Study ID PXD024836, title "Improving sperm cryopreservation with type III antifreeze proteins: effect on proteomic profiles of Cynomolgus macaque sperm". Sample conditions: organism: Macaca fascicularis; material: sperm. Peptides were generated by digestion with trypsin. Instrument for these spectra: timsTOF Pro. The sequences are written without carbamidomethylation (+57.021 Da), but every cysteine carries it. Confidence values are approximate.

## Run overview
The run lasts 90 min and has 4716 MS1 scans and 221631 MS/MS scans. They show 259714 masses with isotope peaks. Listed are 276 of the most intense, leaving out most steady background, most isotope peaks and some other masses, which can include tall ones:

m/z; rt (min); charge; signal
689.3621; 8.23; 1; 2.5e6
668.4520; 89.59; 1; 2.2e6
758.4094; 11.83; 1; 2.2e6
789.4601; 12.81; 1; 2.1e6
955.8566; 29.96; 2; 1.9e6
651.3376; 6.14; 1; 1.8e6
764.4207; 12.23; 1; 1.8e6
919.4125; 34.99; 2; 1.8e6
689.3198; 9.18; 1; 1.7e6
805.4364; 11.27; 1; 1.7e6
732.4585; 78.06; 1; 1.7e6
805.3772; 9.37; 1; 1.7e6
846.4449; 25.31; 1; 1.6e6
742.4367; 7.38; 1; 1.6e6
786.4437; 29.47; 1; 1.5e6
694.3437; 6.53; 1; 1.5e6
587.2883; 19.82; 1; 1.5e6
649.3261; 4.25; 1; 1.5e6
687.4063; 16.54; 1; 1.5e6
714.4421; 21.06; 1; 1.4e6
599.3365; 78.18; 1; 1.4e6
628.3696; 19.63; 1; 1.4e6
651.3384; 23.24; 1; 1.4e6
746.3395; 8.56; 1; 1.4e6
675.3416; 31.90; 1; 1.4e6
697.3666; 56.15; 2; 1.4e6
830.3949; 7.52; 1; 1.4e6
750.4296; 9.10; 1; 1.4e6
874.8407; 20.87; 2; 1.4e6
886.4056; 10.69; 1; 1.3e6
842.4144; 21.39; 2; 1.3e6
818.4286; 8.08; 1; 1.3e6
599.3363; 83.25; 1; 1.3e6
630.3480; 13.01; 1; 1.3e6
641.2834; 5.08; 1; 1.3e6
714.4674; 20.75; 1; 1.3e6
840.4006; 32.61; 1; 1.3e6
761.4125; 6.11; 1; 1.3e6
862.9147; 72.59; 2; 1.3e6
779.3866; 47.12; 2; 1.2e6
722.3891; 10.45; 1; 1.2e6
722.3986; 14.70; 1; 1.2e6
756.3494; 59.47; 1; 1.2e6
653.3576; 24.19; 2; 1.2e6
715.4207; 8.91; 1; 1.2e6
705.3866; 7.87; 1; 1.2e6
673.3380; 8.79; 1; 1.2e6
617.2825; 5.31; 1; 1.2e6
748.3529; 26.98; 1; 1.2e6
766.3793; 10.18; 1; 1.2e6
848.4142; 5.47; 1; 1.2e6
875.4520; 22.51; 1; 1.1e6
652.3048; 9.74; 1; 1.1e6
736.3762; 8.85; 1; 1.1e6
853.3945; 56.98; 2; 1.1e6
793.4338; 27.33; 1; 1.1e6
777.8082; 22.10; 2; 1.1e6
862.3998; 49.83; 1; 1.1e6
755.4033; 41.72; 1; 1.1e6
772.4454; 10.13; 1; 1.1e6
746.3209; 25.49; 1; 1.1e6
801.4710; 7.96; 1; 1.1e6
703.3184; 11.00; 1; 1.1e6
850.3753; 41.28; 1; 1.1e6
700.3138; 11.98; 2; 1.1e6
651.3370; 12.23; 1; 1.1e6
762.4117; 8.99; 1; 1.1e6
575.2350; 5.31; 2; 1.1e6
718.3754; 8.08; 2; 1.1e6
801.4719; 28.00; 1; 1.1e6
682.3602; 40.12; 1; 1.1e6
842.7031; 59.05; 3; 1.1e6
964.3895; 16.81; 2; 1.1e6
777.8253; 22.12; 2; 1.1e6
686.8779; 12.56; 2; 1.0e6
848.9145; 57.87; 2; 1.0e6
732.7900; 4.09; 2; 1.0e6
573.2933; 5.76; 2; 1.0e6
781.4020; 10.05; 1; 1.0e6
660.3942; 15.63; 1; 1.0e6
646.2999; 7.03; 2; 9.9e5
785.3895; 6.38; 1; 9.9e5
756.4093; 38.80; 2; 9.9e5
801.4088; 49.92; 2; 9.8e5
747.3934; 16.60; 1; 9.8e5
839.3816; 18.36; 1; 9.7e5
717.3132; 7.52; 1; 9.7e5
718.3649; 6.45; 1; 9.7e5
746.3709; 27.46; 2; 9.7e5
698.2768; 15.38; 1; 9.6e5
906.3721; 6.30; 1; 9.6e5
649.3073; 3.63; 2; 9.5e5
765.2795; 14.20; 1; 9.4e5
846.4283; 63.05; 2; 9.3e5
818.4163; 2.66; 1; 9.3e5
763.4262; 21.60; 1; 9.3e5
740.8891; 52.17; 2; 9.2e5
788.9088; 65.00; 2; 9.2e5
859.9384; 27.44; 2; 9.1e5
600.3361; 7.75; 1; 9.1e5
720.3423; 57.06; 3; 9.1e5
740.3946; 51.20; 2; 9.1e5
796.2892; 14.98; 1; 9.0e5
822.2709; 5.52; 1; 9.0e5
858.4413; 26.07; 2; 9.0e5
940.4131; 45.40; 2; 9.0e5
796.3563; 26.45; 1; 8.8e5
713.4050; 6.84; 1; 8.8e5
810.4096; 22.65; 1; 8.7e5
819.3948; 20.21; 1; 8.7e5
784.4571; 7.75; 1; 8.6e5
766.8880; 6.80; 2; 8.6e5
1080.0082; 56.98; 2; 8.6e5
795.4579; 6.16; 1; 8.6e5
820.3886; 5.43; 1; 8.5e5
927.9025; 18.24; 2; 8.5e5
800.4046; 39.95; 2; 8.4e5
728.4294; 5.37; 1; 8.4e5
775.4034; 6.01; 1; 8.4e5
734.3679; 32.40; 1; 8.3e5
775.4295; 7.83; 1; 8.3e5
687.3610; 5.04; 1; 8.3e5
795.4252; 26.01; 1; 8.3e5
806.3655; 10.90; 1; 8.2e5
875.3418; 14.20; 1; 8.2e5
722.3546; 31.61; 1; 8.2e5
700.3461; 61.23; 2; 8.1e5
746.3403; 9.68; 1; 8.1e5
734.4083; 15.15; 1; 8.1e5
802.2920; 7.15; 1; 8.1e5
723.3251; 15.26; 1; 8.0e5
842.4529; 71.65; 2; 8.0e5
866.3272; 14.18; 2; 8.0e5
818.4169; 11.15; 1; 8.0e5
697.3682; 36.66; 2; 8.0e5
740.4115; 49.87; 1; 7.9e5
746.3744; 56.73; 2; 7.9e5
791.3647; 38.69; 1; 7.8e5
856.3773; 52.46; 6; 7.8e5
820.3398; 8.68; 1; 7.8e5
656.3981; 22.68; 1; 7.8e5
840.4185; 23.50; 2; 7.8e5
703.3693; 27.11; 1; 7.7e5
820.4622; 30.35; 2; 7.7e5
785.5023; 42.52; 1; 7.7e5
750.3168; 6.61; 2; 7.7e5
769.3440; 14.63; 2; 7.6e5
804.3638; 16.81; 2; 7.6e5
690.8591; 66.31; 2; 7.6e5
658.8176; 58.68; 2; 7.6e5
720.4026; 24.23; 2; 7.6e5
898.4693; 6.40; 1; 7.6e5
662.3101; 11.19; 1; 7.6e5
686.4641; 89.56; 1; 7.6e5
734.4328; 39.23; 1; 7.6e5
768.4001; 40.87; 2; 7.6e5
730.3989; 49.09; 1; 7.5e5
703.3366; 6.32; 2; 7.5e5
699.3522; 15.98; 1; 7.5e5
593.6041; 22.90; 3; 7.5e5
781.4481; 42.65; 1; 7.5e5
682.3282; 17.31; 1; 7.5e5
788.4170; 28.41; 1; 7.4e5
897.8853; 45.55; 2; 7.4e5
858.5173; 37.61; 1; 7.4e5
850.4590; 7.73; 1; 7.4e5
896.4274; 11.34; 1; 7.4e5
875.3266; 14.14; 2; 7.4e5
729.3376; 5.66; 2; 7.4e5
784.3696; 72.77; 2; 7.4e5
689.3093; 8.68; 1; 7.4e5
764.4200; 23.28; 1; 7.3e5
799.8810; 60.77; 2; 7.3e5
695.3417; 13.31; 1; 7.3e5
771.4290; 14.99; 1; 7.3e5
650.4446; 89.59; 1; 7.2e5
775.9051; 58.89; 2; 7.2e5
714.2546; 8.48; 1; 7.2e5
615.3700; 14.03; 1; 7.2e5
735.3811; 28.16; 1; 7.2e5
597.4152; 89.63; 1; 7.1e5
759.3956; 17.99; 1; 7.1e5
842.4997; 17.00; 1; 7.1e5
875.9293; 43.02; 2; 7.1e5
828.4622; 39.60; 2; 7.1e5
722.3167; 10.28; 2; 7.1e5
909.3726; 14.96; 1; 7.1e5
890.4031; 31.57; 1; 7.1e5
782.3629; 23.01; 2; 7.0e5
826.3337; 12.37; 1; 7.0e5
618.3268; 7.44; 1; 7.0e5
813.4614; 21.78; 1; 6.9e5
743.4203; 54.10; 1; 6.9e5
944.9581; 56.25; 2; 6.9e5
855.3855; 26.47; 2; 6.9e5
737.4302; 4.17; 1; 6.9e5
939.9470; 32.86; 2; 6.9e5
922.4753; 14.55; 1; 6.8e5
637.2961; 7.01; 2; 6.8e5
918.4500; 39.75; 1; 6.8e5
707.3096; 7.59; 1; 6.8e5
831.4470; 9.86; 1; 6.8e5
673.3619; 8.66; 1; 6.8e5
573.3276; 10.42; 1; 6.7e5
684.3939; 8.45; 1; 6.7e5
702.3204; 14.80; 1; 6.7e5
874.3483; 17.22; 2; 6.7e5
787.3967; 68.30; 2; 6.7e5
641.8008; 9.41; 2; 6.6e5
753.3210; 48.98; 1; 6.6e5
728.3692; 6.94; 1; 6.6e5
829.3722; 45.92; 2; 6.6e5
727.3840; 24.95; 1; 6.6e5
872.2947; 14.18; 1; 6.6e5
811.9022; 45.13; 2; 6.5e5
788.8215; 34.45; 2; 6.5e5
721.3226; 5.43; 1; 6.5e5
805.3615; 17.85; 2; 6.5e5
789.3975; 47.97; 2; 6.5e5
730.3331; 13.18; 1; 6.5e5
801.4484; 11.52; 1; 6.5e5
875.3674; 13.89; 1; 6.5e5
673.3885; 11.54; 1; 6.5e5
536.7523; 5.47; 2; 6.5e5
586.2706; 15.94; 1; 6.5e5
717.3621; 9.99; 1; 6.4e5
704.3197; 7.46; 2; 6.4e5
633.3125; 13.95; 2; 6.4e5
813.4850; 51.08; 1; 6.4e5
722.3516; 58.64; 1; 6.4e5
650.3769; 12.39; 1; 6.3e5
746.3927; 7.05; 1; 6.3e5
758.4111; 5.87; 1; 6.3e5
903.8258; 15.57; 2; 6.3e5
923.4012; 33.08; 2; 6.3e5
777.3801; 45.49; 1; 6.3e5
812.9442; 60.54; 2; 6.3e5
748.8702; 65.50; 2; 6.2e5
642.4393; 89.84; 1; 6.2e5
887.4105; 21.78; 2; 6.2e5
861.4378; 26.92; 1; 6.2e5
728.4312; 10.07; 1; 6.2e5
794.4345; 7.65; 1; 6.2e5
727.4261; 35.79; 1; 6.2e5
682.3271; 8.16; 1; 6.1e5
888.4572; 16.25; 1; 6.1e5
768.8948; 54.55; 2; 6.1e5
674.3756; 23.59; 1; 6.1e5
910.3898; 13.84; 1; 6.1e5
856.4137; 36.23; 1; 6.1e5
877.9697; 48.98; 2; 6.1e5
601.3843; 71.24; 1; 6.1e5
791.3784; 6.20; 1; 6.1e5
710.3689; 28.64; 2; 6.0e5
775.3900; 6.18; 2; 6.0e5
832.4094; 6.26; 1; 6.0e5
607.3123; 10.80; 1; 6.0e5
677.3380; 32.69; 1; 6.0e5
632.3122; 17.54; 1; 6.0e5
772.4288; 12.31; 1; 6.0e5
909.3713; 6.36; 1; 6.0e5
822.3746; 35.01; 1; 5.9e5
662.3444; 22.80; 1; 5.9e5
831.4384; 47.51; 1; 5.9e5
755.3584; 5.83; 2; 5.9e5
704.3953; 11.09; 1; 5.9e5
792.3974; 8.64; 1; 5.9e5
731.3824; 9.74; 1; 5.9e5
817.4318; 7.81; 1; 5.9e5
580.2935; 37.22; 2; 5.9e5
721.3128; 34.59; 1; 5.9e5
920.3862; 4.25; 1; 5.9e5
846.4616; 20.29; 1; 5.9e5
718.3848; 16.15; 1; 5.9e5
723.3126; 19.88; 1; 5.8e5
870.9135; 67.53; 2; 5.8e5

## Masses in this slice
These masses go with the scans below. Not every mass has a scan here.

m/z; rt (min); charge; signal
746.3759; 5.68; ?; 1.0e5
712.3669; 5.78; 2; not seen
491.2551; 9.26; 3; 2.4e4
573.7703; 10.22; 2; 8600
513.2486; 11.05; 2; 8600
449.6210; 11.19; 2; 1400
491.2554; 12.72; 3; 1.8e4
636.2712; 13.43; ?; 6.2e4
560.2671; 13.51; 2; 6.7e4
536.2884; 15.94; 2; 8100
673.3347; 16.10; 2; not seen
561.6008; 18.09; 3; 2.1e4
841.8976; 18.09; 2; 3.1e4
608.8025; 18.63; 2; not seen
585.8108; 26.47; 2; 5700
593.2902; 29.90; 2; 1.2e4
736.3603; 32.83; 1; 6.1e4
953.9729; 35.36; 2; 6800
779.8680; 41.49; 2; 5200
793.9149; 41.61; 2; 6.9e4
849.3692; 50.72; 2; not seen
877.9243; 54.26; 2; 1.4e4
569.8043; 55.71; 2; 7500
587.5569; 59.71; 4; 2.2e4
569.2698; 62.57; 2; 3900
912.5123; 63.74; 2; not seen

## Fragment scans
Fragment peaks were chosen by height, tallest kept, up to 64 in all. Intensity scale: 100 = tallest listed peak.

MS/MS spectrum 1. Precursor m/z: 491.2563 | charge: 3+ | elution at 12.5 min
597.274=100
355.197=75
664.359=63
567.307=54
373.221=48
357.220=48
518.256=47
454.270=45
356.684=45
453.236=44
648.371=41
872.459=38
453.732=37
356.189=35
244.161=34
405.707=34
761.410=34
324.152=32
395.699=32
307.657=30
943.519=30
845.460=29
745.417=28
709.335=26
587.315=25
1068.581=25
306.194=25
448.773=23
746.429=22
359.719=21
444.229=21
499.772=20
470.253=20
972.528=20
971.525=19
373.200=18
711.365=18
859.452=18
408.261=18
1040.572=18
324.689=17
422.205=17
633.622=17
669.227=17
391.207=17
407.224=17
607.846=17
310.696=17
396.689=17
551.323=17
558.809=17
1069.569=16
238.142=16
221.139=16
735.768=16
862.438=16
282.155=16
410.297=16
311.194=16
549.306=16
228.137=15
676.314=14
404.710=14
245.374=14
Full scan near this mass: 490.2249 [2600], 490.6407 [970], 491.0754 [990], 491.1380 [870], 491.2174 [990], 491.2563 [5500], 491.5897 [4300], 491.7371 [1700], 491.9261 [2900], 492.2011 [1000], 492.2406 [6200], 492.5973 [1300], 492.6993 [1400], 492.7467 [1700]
Identified fragments: 307.657 [b5 2+] | 324.152 [internal-PPE] | 355.197 [y3-H2O] | 356.189 [b6 2+] | 395.699 [b7-H2O 2+] | 404.710 [b7 2+] | 444.229 [b8-H2O 2+] | 453.236 [b8 2+] | 470.253 [y4] | 518.256 [internal-PPPPE] | 549.306 [y5-H2O] | 567.307 [y5] | 597.274 [b5-NH3] | 607.846 [y11 2+] | 664.359 [y6] | 711.365 [b6] | 761.410 [y7]
ID: CPVTRPPPPPEPK, very high, 99%

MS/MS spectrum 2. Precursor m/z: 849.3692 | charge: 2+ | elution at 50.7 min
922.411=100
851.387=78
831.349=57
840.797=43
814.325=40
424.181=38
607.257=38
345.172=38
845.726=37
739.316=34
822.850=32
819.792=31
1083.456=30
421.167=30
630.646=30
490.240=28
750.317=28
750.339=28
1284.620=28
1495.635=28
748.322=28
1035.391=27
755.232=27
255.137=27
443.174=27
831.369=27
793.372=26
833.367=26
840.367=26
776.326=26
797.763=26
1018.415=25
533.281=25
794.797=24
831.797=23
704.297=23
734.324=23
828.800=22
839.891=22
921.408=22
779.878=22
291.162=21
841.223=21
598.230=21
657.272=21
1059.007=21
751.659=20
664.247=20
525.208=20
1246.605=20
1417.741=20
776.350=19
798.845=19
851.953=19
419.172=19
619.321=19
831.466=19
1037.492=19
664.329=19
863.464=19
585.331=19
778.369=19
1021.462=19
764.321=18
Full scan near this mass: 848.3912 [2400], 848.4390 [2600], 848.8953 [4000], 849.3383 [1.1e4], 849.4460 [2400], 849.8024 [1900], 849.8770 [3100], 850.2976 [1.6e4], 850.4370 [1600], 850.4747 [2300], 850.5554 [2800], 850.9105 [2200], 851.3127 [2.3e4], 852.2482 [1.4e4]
Identified fragments: 291.162 [y3] | 419.172 [b4] | 664.329 [y6] | 739.316 [y13-H2O 2+] | 748.322 [y13 2+] | 776.326 [b7] | 776.350 [y7-NH3] | 793.372 [y7] | 798.845 [y14 2+] | 840.367 [p-H2O 2+] | 922.411 [y8] | 1495.635 [y13]
ID: TTTDDELEEMLESGK, very high, 99%

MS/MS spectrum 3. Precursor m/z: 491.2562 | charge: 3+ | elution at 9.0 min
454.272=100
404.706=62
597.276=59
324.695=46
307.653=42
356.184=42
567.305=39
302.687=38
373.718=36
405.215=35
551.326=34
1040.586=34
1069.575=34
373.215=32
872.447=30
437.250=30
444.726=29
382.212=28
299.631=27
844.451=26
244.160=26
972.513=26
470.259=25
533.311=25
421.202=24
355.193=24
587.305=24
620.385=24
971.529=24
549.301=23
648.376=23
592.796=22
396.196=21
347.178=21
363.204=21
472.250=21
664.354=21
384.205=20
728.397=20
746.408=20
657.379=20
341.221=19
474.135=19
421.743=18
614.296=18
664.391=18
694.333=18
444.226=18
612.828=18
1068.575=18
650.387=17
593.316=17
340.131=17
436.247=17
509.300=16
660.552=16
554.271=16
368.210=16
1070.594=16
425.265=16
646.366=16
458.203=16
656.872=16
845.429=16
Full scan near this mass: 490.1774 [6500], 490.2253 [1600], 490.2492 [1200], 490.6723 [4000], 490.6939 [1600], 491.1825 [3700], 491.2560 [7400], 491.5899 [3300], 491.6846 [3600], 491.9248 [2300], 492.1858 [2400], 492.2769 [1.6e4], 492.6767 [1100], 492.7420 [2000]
The same precursor as scan 1, but 4 min earlier. Shared peaks include scan 1's b5 2+, b6 2+, b7 2+, y4, y5 and y6.
Identified fragments: 244.160 [y2] | 307.653 [b5 2+] | 347.178 [b6-H2O 2+] | 355.193 [y3-H2O] | 356.184 [b6 2+] | 373.215 [y3] | 396.196 [b7-NH3 2+] | 404.706 [b7 2+] | 421.202 [internal-PPPE] | 444.226 [b8-H2O 2+] | 444.726 [b8-NH3 2+] | 454.272 [internal-PVTR] | 458.203 [b4] | 470.259 [y4] | 549.301 [y5-H2O] | 551.326 [internal-PVTRP] | 567.305 [y5] | 597.276 [b5-NH3] | 614.296 [b5] | 646.366 [y6-H2O] | 648.376 [internal-PVTRPP] | 664.354 [y6] | 694.333 [b6-NH3]
ID: CPVTRPPPPPEPK, very high, 99%

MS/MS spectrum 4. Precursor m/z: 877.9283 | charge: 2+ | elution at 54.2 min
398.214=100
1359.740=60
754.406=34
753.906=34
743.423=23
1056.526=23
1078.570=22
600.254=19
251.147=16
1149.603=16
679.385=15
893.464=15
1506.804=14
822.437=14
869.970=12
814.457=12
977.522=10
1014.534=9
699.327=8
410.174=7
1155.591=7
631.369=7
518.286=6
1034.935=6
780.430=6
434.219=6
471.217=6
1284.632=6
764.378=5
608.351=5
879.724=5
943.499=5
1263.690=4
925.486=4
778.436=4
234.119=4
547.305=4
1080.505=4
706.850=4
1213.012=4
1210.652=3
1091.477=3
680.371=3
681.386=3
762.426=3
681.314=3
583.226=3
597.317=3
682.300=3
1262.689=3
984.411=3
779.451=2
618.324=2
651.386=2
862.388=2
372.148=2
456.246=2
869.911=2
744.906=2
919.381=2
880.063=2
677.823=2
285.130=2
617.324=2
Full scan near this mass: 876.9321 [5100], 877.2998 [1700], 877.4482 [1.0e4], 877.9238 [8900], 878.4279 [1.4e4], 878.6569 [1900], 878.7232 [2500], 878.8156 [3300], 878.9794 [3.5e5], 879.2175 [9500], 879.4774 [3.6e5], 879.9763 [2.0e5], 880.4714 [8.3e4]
Identified fragments: 471.217 [b4] | 518.286 [y6] | 583.226 [b5-NH3] | 600.254 [b5] | 631.369 [y7] | 681.314 [b6-H2O] | 682.300 [b6-NH3] | 699.327 [b6] | 706.850 [y13 2+] | 778.436 [y8] | 862.388 [b7] | 893.464 [y9] | 1056.526 [y10] | 1155.591 [y11] | 1284.632 [y12]
ID: DINQEVYN(+0.98)FLATAGAK, very high, 99%

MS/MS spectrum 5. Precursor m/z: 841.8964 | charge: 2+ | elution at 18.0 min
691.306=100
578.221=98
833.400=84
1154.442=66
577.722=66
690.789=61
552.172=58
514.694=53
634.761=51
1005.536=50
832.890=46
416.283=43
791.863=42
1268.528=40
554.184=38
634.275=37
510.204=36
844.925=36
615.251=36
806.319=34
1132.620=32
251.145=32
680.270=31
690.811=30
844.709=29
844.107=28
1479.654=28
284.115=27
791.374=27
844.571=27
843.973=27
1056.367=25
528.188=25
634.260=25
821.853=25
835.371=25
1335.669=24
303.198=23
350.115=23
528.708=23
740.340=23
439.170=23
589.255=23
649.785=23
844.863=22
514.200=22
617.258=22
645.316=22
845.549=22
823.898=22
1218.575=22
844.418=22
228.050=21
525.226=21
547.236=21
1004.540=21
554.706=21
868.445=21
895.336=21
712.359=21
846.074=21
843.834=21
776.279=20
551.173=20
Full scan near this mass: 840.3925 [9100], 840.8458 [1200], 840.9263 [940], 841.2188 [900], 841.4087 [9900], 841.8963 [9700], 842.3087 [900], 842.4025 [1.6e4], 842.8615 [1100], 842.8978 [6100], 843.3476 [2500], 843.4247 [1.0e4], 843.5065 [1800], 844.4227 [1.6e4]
Identified fragments: 303.198 [y3] | 416.283 [y4] | 439.170 [b8-H2O 2+] | 528.188 [b9 2+] | 551.173 [b5] | 577.722 [b10 2+] | 634.275 [b11 2+] | 690.811 [b12 2+] | 740.340 [b13 2+] | 776.279 [b7-H2O] | 791.374 [y14 2+] | 832.890 [p-H2O 2+] | 833.400 [p-NH3 2+] | 895.336 [b8] | 1004.540 [y9] | 1132.620 [y10] | 1154.442 [b10] | 1479.654 [b13]
ID: TCSSDKDTCVLLVGK, very high, 99%

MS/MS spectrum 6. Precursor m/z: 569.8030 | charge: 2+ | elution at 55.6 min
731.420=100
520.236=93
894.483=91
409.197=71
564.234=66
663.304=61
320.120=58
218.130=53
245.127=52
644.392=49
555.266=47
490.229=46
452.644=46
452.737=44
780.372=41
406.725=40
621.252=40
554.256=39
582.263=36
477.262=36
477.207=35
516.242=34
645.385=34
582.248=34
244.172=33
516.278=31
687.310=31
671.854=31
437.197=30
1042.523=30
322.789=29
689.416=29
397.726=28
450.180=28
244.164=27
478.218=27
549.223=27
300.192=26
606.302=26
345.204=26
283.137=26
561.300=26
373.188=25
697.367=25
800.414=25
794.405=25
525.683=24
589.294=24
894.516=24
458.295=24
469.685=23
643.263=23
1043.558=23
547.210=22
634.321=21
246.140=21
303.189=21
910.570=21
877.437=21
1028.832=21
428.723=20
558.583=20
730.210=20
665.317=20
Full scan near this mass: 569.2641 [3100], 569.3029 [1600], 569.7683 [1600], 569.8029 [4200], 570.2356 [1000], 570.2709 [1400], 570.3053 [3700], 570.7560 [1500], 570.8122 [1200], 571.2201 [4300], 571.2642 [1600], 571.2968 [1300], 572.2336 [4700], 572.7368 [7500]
Identified fragments: 244.164 [y2] | 245.127 [b2] | 300.192 [internal-SVL] | 458.295 [y4] | 477.207 [b4-H2O] | 554.256 [a5] | 561.300 [p-NH3 2+] | 564.234 [b5-H2O] | 582.248 [b5] | 644.392 [y6] | 663.304 [b6-H2O] | 731.420 [y7] | 794.405 [b7] | 877.437 [b8-H2O] | 894.483 [y8]
ID: PFYSSVLTPK, very high, 99%

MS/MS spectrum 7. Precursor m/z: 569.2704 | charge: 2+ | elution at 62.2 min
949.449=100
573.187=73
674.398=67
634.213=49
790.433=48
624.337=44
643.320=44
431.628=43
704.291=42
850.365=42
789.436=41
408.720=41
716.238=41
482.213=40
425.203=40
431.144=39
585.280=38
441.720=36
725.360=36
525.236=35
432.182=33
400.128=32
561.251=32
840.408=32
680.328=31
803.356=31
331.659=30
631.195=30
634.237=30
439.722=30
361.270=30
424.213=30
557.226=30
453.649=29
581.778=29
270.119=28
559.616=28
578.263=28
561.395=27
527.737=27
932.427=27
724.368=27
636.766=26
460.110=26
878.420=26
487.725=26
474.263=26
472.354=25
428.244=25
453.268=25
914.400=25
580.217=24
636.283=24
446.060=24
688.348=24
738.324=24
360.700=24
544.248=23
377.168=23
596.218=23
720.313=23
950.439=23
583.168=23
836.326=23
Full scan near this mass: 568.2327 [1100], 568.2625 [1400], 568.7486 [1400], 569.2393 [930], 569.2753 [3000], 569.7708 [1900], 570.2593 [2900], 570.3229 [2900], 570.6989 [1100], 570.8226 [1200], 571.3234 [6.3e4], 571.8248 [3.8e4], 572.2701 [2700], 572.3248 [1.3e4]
Identified fragments: 472.354 [y4] | 674.398 [y6] | 789.436 [y7] | 932.427 [y8-NH3] | 949.449 [y8]
ID: STCDDSILVK, low, 60%; or STCDDSIIVK, very low, 15%
Leucine and isoleucine cannot be told apart here.

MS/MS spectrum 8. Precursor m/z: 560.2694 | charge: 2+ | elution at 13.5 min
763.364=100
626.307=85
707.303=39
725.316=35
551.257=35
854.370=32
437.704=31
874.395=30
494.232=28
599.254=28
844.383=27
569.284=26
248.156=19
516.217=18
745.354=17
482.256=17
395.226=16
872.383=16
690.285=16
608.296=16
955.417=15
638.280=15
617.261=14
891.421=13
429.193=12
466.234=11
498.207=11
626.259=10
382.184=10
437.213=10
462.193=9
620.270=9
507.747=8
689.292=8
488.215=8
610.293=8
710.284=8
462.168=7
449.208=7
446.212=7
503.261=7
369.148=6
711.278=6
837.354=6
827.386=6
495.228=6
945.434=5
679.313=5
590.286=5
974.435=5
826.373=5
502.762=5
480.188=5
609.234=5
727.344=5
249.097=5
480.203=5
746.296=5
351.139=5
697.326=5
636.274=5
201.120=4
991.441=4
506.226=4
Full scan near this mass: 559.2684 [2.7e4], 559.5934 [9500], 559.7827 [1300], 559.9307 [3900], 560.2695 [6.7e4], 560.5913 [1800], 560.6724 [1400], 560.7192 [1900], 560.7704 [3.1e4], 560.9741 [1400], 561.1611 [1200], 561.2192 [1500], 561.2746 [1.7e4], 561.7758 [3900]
Identified fragments: 201.120 [a2] | 248.156 [y2] | 369.148 [internal-HGSS] | 382.184 [y7 2+] | 395.226 [y3] | 437.213 [y8-H2O 2+] | 437.704 [y8-NH3 2+] | 446.212 [y8 2+] | 466.234 [a4] | 482.256 [y4] | 494.232 [b4] | 502.762 [y9 2+] | 551.257 [b5] | 569.284 [y5] | 608.296 [y6-H2O] | 620.270 [b6-H2O] | 626.307 [y6] | 638.280 [b6] | 707.303 [b7-H2O] | 725.316 [b7] | 745.354 [y7-H2O] | 763.364 [y7] | 844.383 [a8] | 854.370 [b8-H2O] | 872.383 [b8] | 874.395 [y8-NH3] | 891.421 [y8] | 955.417 [b9-H2O]
ID: DLQHGSSFTK, very high, 99%

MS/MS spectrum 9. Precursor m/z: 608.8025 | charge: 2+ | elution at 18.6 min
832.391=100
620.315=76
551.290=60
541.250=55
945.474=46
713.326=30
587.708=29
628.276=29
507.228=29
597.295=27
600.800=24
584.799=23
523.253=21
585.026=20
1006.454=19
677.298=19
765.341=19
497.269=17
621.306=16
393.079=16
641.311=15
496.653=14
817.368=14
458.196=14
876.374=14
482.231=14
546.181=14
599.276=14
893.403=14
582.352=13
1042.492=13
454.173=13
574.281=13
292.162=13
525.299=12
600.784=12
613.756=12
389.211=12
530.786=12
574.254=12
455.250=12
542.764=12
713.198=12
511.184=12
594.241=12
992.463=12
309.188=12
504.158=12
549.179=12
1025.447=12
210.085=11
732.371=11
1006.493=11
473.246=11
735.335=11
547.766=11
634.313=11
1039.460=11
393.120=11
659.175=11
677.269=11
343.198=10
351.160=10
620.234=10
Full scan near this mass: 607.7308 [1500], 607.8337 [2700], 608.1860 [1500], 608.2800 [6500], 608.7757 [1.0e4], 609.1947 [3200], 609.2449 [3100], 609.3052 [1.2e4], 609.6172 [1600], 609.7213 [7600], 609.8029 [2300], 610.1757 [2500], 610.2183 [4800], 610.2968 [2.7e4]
Identified fragments: 473.246 [y8 2+] | 507.228 [y4] | 551.290 [y9 2+] | 597.295 [b5] | 620.315 [y5] | 735.335 [y6] | 832.391 [y7] | 945.474 [y8] | 1042.492 [b9]
ID: DRLPDLTACR, very high, 99%

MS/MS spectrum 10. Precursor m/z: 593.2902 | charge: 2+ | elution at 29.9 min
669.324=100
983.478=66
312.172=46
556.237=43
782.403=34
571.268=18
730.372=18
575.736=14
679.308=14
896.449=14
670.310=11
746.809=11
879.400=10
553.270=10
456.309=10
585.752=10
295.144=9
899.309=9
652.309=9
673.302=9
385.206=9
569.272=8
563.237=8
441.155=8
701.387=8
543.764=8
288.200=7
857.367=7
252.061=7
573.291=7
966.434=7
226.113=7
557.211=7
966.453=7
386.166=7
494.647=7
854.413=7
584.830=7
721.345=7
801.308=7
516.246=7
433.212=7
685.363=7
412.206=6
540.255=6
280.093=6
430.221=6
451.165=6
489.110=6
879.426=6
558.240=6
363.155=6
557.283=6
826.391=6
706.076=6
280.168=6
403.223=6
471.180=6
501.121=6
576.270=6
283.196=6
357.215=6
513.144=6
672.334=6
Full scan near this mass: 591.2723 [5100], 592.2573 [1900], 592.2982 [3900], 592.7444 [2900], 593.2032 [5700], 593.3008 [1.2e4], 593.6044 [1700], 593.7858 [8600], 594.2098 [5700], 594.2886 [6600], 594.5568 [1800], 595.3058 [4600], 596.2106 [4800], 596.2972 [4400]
Identified fragments: 295.144 [y2-NH3] | 312.172 [y2] | 386.166 [b4-H2O] | 556.237 [y4] | 652.309 [y5-NH3] | 669.324 [y5] | 782.403 [y6] | 857.367 [b8-NH3] | 879.426 [y7-NH3] | 896.449 [y7] | 966.453 [y8-NH3] | 983.478 [y8]
ID: TTSNLIEDHR, very high, 99%

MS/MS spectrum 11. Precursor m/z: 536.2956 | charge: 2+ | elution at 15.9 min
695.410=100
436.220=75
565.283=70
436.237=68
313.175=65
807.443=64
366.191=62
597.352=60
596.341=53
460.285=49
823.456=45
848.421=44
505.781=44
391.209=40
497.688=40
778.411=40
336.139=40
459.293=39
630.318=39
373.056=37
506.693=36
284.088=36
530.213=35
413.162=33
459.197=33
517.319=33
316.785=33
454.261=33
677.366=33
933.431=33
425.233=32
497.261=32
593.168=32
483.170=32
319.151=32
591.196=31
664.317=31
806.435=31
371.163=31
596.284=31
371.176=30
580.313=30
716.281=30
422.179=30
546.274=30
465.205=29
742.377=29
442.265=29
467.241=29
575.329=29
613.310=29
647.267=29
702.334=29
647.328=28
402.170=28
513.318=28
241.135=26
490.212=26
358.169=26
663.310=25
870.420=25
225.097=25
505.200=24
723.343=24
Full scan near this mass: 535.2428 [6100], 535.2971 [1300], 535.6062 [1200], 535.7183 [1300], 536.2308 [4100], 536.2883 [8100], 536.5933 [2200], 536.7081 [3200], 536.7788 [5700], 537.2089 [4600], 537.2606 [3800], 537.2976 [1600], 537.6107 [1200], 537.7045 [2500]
Identified fragments: 442.265 [y4-NH3] | 454.261 [y8-NH3 2+] | 459.293 [y4] | 596.284 [b5-NH3] | 596.341 [y5] | 613.310 [b5] | 695.410 [y6]
ID: FTQVHQAIK, low, 45%

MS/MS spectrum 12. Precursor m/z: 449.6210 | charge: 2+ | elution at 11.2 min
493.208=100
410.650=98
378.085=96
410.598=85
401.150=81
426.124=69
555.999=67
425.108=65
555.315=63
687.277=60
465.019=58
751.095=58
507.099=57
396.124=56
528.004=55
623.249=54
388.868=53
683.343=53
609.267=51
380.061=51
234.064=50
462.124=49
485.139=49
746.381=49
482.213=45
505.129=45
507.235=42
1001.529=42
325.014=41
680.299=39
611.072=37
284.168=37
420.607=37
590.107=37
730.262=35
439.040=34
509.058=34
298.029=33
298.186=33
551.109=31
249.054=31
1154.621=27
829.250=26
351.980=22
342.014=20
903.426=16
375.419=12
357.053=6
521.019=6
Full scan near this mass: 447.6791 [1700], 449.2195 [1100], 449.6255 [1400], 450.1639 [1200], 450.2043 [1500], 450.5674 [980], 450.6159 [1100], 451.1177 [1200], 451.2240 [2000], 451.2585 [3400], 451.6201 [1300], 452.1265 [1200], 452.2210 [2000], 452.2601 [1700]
Identified fragments: none made
ID: unidentified

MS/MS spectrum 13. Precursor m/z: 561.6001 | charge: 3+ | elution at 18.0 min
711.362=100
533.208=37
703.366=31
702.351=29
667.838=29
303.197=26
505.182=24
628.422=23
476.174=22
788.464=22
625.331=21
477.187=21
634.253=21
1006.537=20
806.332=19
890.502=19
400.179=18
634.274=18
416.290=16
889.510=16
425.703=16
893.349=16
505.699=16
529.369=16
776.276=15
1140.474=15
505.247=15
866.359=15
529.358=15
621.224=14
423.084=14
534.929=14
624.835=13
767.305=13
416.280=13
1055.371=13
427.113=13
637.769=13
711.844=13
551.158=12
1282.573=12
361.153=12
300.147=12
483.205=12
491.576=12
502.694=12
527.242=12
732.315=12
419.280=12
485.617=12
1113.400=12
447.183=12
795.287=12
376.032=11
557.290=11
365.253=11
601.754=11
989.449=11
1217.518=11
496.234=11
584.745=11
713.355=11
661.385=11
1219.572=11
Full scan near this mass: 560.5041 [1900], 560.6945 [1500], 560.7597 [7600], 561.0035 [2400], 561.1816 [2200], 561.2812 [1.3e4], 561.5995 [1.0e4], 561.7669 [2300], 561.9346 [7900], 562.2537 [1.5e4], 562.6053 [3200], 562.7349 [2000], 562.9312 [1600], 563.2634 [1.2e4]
Same neutral mass as scan 5, in a different charge state and at about the same time. Shared peaks include that scan's b11 2+, y3 and y4.
Identified fragments: 303.197 [y3] | 361.153 [internal-TCV] | 416.290 [y4] | 529.369 [y5] | 634.274 [b11 2+] | 667.838 [y12 2+] | 702.351 [y13-H2O 2+] | 711.362 [y13 2+] | 776.276 [b7-H2O] | 788.464 [y7] | 889.510 [y8] | 1055.371 [b9]
ID: TCSSDKDTCVLLVGK, very high, 99%

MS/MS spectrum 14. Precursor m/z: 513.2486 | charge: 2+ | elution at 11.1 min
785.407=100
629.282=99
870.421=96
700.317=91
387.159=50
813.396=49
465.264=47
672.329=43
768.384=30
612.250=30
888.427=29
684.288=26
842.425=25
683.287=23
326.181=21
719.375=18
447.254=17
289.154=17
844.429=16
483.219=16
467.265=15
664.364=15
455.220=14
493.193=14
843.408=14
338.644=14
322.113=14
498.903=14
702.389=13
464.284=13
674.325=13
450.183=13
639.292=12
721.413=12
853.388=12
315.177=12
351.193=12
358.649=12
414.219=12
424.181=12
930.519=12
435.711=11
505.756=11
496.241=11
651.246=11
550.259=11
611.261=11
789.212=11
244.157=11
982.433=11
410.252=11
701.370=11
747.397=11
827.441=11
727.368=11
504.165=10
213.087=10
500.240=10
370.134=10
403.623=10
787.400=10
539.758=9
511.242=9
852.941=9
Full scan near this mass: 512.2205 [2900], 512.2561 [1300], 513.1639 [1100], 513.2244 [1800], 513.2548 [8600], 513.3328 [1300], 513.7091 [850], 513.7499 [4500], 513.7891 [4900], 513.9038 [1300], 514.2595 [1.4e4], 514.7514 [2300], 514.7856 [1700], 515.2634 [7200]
Identified fragments: 326.181 [y3] | 370.134 [b3-NH3] | 387.159 [b3] | 435.711 [b8 2+] | 483.219 [b4-NH3] | 500.240 [b4] | 612.250 [b5-NH3] | 629.282 [b5] | 683.287 [b6-NH3] | 700.317 [b6] | 785.407 [a7] | 813.396 [b7] | 842.425 [a8] | 853.388 [b8-NH3] | 870.421 [b8]
ID: RDDLEALGH, very high, 99%

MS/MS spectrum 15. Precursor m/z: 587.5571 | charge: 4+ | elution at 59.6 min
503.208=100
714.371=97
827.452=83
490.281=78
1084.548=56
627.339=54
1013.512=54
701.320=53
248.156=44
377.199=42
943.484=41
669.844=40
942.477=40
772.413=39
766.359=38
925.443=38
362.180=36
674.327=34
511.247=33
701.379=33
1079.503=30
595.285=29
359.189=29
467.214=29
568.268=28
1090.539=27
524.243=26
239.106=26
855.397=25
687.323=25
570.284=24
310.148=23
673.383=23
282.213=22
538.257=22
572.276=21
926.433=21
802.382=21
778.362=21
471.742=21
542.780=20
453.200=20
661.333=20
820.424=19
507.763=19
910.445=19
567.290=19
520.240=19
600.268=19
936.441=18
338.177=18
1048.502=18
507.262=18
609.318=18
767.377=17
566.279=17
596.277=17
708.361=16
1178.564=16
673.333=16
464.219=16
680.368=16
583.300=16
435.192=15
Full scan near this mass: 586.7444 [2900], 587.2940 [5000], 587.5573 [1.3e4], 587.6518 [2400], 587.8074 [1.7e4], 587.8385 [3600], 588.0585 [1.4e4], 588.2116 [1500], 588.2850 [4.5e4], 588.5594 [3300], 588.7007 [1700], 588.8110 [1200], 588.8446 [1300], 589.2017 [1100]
Identified fragments: 248.156 [y2] | 282.213 [a3] | 310.148 [internal-AHT] | 338.177 [internal-LSH] | 359.189 [y3-H2O] | 377.199 [y3] | 471.742 [y8 2+] | 490.281 [y4] | 507.262 [y9 2+] | 507.763 [y9 2+ iso1] | 511.247 [internal-PGVAAD] | 542.780 [y10 2+] | 570.284 [b5-H2O] | 583.300 [p-NH3 4+] | 627.339 [y5] | 673.383 [a6] | 701.379 [b6] | 714.371 [y6] | 772.413 [b7] | 827.452 [y7] | 925.443 [y8-NH3] | 942.477 [y8] | 943.484 [y8 iso1] | 1013.512 [y9] | 1084.548 [y10]
ID: LT(-18.01)LYDIAHTPGVAADLSHIETK, low, 50%; or LTLYD(-18.01)IAHTPGVAADLSHIETK, very low, 35%
The fragments leave the site open.

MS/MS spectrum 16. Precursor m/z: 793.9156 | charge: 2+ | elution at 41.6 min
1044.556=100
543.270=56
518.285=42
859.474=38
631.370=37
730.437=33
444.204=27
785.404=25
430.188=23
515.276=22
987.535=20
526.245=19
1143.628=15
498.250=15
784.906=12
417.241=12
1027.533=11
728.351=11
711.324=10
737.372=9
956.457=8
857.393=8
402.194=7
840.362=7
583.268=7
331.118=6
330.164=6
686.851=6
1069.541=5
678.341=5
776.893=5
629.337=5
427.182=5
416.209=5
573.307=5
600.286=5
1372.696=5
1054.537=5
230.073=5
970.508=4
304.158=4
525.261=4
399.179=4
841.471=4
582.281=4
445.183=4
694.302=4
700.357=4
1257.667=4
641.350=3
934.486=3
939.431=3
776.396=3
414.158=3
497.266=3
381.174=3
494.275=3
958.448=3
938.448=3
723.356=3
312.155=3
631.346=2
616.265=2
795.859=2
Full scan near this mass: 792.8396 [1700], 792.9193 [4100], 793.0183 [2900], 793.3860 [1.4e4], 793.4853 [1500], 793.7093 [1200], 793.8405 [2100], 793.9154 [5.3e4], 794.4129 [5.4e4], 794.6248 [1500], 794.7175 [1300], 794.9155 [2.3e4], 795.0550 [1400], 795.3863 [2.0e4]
Identified fragments: 230.073 [internal-DN] | 304.158 [y2] | 312.155 [b3-H2O] | 330.164 [b3] | 416.209 [a4] | 417.241 [y3] | 427.182 [b4-NH3] | 430.188 [internal-TDNV] | 444.204 [b4] | 494.275 [y8 2+] | 515.276 [a5] | 518.285 [y4] | 525.261 [b5-H2O] | 526.245 [b5-NH3] | 543.270 [b5] | 582.281 [b6-H2O] | 583.268 [b6-NH3] | 600.286 [b6] | 629.337 [y11 2+] | 631.370 [y5] | 678.341 [y12-NH3 2+] | 686.851 [y12 2+] | 700.357 [a7] | 711.324 [b7-NH3] | 728.351 [b7] | 730.437 [y6] | 737.372 [y13 2+] | 784.906 [p-H2O 2+] | 785.404 [p-NH3 2+] | 840.362 [b8-NH3] | 841.471 [y7-H2O] | 857.393 [b8] | 859.474 [y7] | 938.448 [b9-H2O] | 939.431 [b9-NH3] | 956.457 [b9] | 970.508 [y8-NH3] | 987.535 [y8] | 1027.533 [y9-NH3] | 1044.556 [y9] | 1069.541 [b10] | 1143.628 [y10] | 1257.667 [y11] | 1372.696 [y12]
ID: ITDNVGQEVITLER, very high, 99%

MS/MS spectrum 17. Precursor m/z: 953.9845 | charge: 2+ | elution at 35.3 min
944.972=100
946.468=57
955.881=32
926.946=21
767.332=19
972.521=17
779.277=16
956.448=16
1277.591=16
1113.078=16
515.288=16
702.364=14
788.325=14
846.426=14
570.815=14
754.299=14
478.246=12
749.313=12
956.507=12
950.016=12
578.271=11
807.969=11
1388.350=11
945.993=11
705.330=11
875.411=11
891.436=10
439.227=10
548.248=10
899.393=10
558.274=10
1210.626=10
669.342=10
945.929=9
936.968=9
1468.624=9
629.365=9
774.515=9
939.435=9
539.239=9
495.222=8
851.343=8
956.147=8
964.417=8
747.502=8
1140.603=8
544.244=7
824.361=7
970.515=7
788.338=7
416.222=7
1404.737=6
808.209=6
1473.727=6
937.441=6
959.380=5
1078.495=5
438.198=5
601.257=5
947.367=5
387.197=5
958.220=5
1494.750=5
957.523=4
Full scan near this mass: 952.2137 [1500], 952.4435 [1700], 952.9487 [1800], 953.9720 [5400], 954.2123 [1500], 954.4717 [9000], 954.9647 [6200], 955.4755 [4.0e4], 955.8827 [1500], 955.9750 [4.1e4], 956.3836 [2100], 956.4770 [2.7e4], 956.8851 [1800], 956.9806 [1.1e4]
Identified fragments: 416.222 [y4] | 515.288 [y5] | 570.815 [y12 2+] | 749.313 [b8-H2O] | 767.332 [b8] | 824.361 [b9] | 937.441 [b10] | 944.972 [p-H2O 2+] | 970.515 [y10] | 1210.626 [y13-NH3] | 1473.727 [b16-H2O]
ID: TTTTTSSSGLGSPTIVGSPR, low, 60%

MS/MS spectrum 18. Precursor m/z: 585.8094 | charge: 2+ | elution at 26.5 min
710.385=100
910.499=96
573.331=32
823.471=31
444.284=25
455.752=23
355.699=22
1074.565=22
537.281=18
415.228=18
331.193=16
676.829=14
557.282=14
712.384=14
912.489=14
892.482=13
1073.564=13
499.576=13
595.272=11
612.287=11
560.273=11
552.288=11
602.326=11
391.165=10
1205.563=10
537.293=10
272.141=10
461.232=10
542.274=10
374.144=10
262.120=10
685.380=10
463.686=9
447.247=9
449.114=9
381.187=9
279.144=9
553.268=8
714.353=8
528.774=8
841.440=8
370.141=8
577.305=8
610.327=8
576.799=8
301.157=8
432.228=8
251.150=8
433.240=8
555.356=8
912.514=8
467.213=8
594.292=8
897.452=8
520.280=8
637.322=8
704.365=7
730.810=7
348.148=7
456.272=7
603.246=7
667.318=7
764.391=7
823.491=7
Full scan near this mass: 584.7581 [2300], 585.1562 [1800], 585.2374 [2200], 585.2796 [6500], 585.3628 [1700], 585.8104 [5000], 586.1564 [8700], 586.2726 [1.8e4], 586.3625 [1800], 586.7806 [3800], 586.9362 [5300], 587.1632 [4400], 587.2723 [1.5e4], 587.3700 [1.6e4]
Identified fragments: 251.150 [internal-LH] | 348.148 [b3] | 355.699 [y6 2+] | 433.240 [a4] | 444.284 [y4] | 447.247 [y8-NH3 2+] | 455.752 [y8 2+] | 461.232 [b4] | 528.774 [y9-NH3 2+] | 537.293 [y9 2+] | 573.331 [y5] | 576.799 [p-H2O 2+] | 577.305 [p-NH3 2+] | 710.385 [y6] | 823.471 [y7] | 892.482 [y8-H2O] | 897.452 [b8] | 910.499 [y8] | 1073.564 [y9]
ID: PYSLHEVAVR, very high, 99%

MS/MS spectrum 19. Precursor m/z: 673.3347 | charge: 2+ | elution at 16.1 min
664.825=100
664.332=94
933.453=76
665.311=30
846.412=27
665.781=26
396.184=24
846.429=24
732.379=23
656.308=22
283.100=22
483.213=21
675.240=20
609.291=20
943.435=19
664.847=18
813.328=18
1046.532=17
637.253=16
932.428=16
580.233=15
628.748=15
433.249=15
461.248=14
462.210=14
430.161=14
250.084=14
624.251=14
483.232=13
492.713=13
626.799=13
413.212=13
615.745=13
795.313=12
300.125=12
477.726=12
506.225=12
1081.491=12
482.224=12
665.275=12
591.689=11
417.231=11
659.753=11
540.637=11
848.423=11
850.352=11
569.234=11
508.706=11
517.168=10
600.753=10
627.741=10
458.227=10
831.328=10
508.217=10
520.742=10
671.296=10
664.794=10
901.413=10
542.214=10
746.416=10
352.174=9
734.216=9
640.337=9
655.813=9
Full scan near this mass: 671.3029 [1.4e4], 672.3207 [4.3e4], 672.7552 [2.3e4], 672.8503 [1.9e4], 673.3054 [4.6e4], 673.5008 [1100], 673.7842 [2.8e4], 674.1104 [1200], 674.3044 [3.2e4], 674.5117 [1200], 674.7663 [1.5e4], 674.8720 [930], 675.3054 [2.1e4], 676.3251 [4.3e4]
Identified fragments: 283.100 [b3-NH3] | 300.125 [b3] | 396.184 [b4-NH3] | 413.212 [b4] | 458.227 [y9-H2O 2+] | 482.224 [b5-H2O] | 483.213 [b5-NH3] | 609.291 [y12 2+] | 664.332 [p-H2O 2+] | 664.825 [p-NH3 2+] | 732.379 [y7] | 813.328 [b8-NH3] | 846.429 [y8] | 933.453 [y9] | 1046.532 [y10]
ID: QGNLSNTDVQAAK, moderate, 80%

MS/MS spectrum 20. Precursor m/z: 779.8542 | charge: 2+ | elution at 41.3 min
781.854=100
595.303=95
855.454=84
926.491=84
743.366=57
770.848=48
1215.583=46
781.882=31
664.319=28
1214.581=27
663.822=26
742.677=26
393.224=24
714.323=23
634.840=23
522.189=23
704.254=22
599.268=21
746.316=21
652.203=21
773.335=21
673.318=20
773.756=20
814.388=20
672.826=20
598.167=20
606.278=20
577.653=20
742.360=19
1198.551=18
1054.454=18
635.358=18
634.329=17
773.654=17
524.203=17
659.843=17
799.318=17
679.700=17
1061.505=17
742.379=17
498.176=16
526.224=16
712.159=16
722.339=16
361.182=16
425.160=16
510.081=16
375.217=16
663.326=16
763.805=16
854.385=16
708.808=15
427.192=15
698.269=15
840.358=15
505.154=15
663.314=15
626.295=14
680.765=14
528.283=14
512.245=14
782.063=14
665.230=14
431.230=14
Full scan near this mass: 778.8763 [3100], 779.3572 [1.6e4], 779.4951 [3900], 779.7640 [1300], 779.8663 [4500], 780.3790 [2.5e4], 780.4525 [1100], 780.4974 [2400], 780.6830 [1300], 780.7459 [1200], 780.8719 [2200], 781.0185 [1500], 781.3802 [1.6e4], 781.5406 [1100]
Identified fragments: 375.217 [y3] | 595.303 [y5] | 599.268 [y10-NH3 2+] | 663.314 [y11-NH3 2+] | 704.254 [b6] | 722.339 [y12 2+] | 742.379 [y6] | 770.848 [p-H2O 2+] | 799.318 [b7-H2O] | 855.454 [y7] | 926.491 [y8] | 1214.581 [y10]
ID: DTQCQALFGYEVK, very high, 99%

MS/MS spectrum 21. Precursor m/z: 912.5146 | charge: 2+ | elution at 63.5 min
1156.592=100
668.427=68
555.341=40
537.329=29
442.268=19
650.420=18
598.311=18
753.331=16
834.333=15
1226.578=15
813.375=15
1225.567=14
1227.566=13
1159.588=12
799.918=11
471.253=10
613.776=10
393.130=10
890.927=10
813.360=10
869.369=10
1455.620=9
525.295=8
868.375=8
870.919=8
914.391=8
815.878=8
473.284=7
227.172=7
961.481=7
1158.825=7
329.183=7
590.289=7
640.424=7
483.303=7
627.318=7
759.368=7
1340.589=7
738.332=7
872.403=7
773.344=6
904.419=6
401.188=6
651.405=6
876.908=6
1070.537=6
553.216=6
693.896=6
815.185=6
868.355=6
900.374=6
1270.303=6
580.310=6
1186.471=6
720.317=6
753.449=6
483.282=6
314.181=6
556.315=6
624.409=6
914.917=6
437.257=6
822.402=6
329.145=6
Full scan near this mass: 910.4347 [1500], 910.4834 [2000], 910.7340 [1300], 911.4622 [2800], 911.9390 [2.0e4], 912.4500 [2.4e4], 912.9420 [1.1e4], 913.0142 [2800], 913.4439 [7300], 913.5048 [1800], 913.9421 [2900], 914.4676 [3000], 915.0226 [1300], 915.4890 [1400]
Identified fragments: 227.172 [b2] | 442.268 [b4] | 537.329 [b5-H2O] | 555.341 [b5] | 650.420 [b6-H2O] | 651.405 [b6-NH3] | 668.427 [b6] | 1156.592 [y11]
ID: LLSQLIPPPITCSSLGK, high, 90%

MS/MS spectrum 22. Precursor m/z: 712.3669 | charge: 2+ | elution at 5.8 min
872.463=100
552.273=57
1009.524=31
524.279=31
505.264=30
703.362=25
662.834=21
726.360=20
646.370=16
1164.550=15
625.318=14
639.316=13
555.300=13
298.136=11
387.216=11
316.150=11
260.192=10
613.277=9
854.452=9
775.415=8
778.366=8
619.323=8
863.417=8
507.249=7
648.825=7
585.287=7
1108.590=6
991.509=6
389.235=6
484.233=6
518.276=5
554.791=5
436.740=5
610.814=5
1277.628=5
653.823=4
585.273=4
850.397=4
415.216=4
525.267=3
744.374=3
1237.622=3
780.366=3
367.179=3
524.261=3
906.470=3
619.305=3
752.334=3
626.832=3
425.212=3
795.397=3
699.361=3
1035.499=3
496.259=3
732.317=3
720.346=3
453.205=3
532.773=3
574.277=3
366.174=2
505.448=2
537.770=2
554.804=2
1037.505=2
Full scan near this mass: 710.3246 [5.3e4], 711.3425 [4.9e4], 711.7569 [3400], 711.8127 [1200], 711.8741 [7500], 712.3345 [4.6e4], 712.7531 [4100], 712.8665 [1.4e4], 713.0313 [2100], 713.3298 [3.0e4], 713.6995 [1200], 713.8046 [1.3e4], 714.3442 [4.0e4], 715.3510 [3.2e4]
Identified fragments: 260.192 [y2] | 298.136 [b3-H2O] | 316.150 [b3] | 366.174 [internal-EVH] | 389.235 [y3] | 415.216 [b4] | 436.740 [y7 2+] | 453.205 [internal-SEVH] | 484.233 [internal-PEKE] | 496.259 [y8-H2O 2+] | 505.264 [y8 2+] | 518.276 [y4] | 524.279 [a5] | 552.273 [b5] | 554.804 [y9 2+] | 610.814 [y10-NH3 2+] | 613.277 [internal-PEKEE] | 619.323 [y10 2+] | 639.316 [b11 2+] | 646.370 [y5] | 653.823 [y11-H2O 2+] | 662.834 [y11 2+] | 703.362 [p-H2O 2+] | 726.360 [internal-PEKEEL] | 775.415 [y6] | 778.366 [b7] | 854.452 [y7-H2O] | 872.463 [y7] | 906.470 [b8] | 991.509 [y8-H2O] | 1009.524 [y8] | 1035.499 [b9] | 1108.590 [y9] | 1164.550 [b10] | 1237.622 [y10] | 1277.628 [b11]
ID: VSEVHPEKEELK, very high, 99%

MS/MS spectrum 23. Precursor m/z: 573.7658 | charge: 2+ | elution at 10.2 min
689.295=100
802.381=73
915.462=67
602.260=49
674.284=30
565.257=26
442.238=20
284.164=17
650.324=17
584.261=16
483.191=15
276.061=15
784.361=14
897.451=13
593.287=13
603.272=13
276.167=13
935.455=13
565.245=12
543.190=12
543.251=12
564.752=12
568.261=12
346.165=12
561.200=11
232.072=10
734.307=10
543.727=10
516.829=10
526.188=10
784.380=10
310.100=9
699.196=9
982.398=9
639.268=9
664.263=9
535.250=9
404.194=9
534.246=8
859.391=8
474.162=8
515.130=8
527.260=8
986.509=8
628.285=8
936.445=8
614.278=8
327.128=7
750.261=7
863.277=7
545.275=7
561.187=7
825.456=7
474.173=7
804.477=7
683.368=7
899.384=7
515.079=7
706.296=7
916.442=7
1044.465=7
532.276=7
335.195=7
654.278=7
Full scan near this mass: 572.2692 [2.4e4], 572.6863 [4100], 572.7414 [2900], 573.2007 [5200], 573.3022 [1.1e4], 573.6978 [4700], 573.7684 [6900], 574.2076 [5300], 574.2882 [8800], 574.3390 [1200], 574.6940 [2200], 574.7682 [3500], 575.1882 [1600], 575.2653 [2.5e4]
Identified fragments: 232.072 [b2] | 284.164 [y2] | 442.238 [y4] | 527.260 [b5-H2O] | 545.275 [b5] | 564.752 [p-H2O 2+] | 565.257 [p-NH3 2+] | 584.261 [y5-H2O] | 602.260 [y5] | 689.295 [y6] | 784.380 [y7-H2O] | 802.381 [y7] | 897.451 [y8-H2O] | 915.462 [y8] | 982.398 [b9-H2O] | 986.509 [y9]
ID: CALLSCASHK, very high, 99%

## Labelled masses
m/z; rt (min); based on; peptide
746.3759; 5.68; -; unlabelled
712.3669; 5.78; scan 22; VSEVHPEKEELK
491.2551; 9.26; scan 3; CPVTRPPPPPEPK
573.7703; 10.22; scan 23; CALLSCASHK
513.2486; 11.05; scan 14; RDDLEALGH
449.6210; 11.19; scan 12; unlabelled
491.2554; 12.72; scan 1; CPVTRPPPPPEPK
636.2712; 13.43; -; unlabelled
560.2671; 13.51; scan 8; DLQHGSSFTK
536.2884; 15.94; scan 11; FTQVHQAIK (only a guess)
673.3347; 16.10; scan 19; QGNLSNTDVQAAK (uncertain)
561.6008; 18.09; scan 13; TCSSDKDTCVLLVGK
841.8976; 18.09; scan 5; TCSSDKDTCVLLVGK
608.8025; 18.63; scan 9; DRLPDLTACR
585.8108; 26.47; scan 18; PYSLHEVAVR
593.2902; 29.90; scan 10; TTSNLIEDHR
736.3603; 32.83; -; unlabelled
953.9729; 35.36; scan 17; TTTTTSSSGLGSPTIVGSPR (uncertain)
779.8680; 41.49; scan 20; DTQCQALFGYEVK
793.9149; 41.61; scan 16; ITDNVGQEVITLER
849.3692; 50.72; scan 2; TTTDDELEEMLESGK
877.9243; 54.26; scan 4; DINQEVYN(+0.98)FLATAGAK
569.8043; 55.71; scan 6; PFYSSVLTPK
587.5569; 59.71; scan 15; LT(-18.01)LYDIAHTPGVAADLSHIETK (only a guess)
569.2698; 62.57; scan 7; STCDDSILVK (uncertain)
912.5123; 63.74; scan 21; LLSQLIPPPITCSSLGK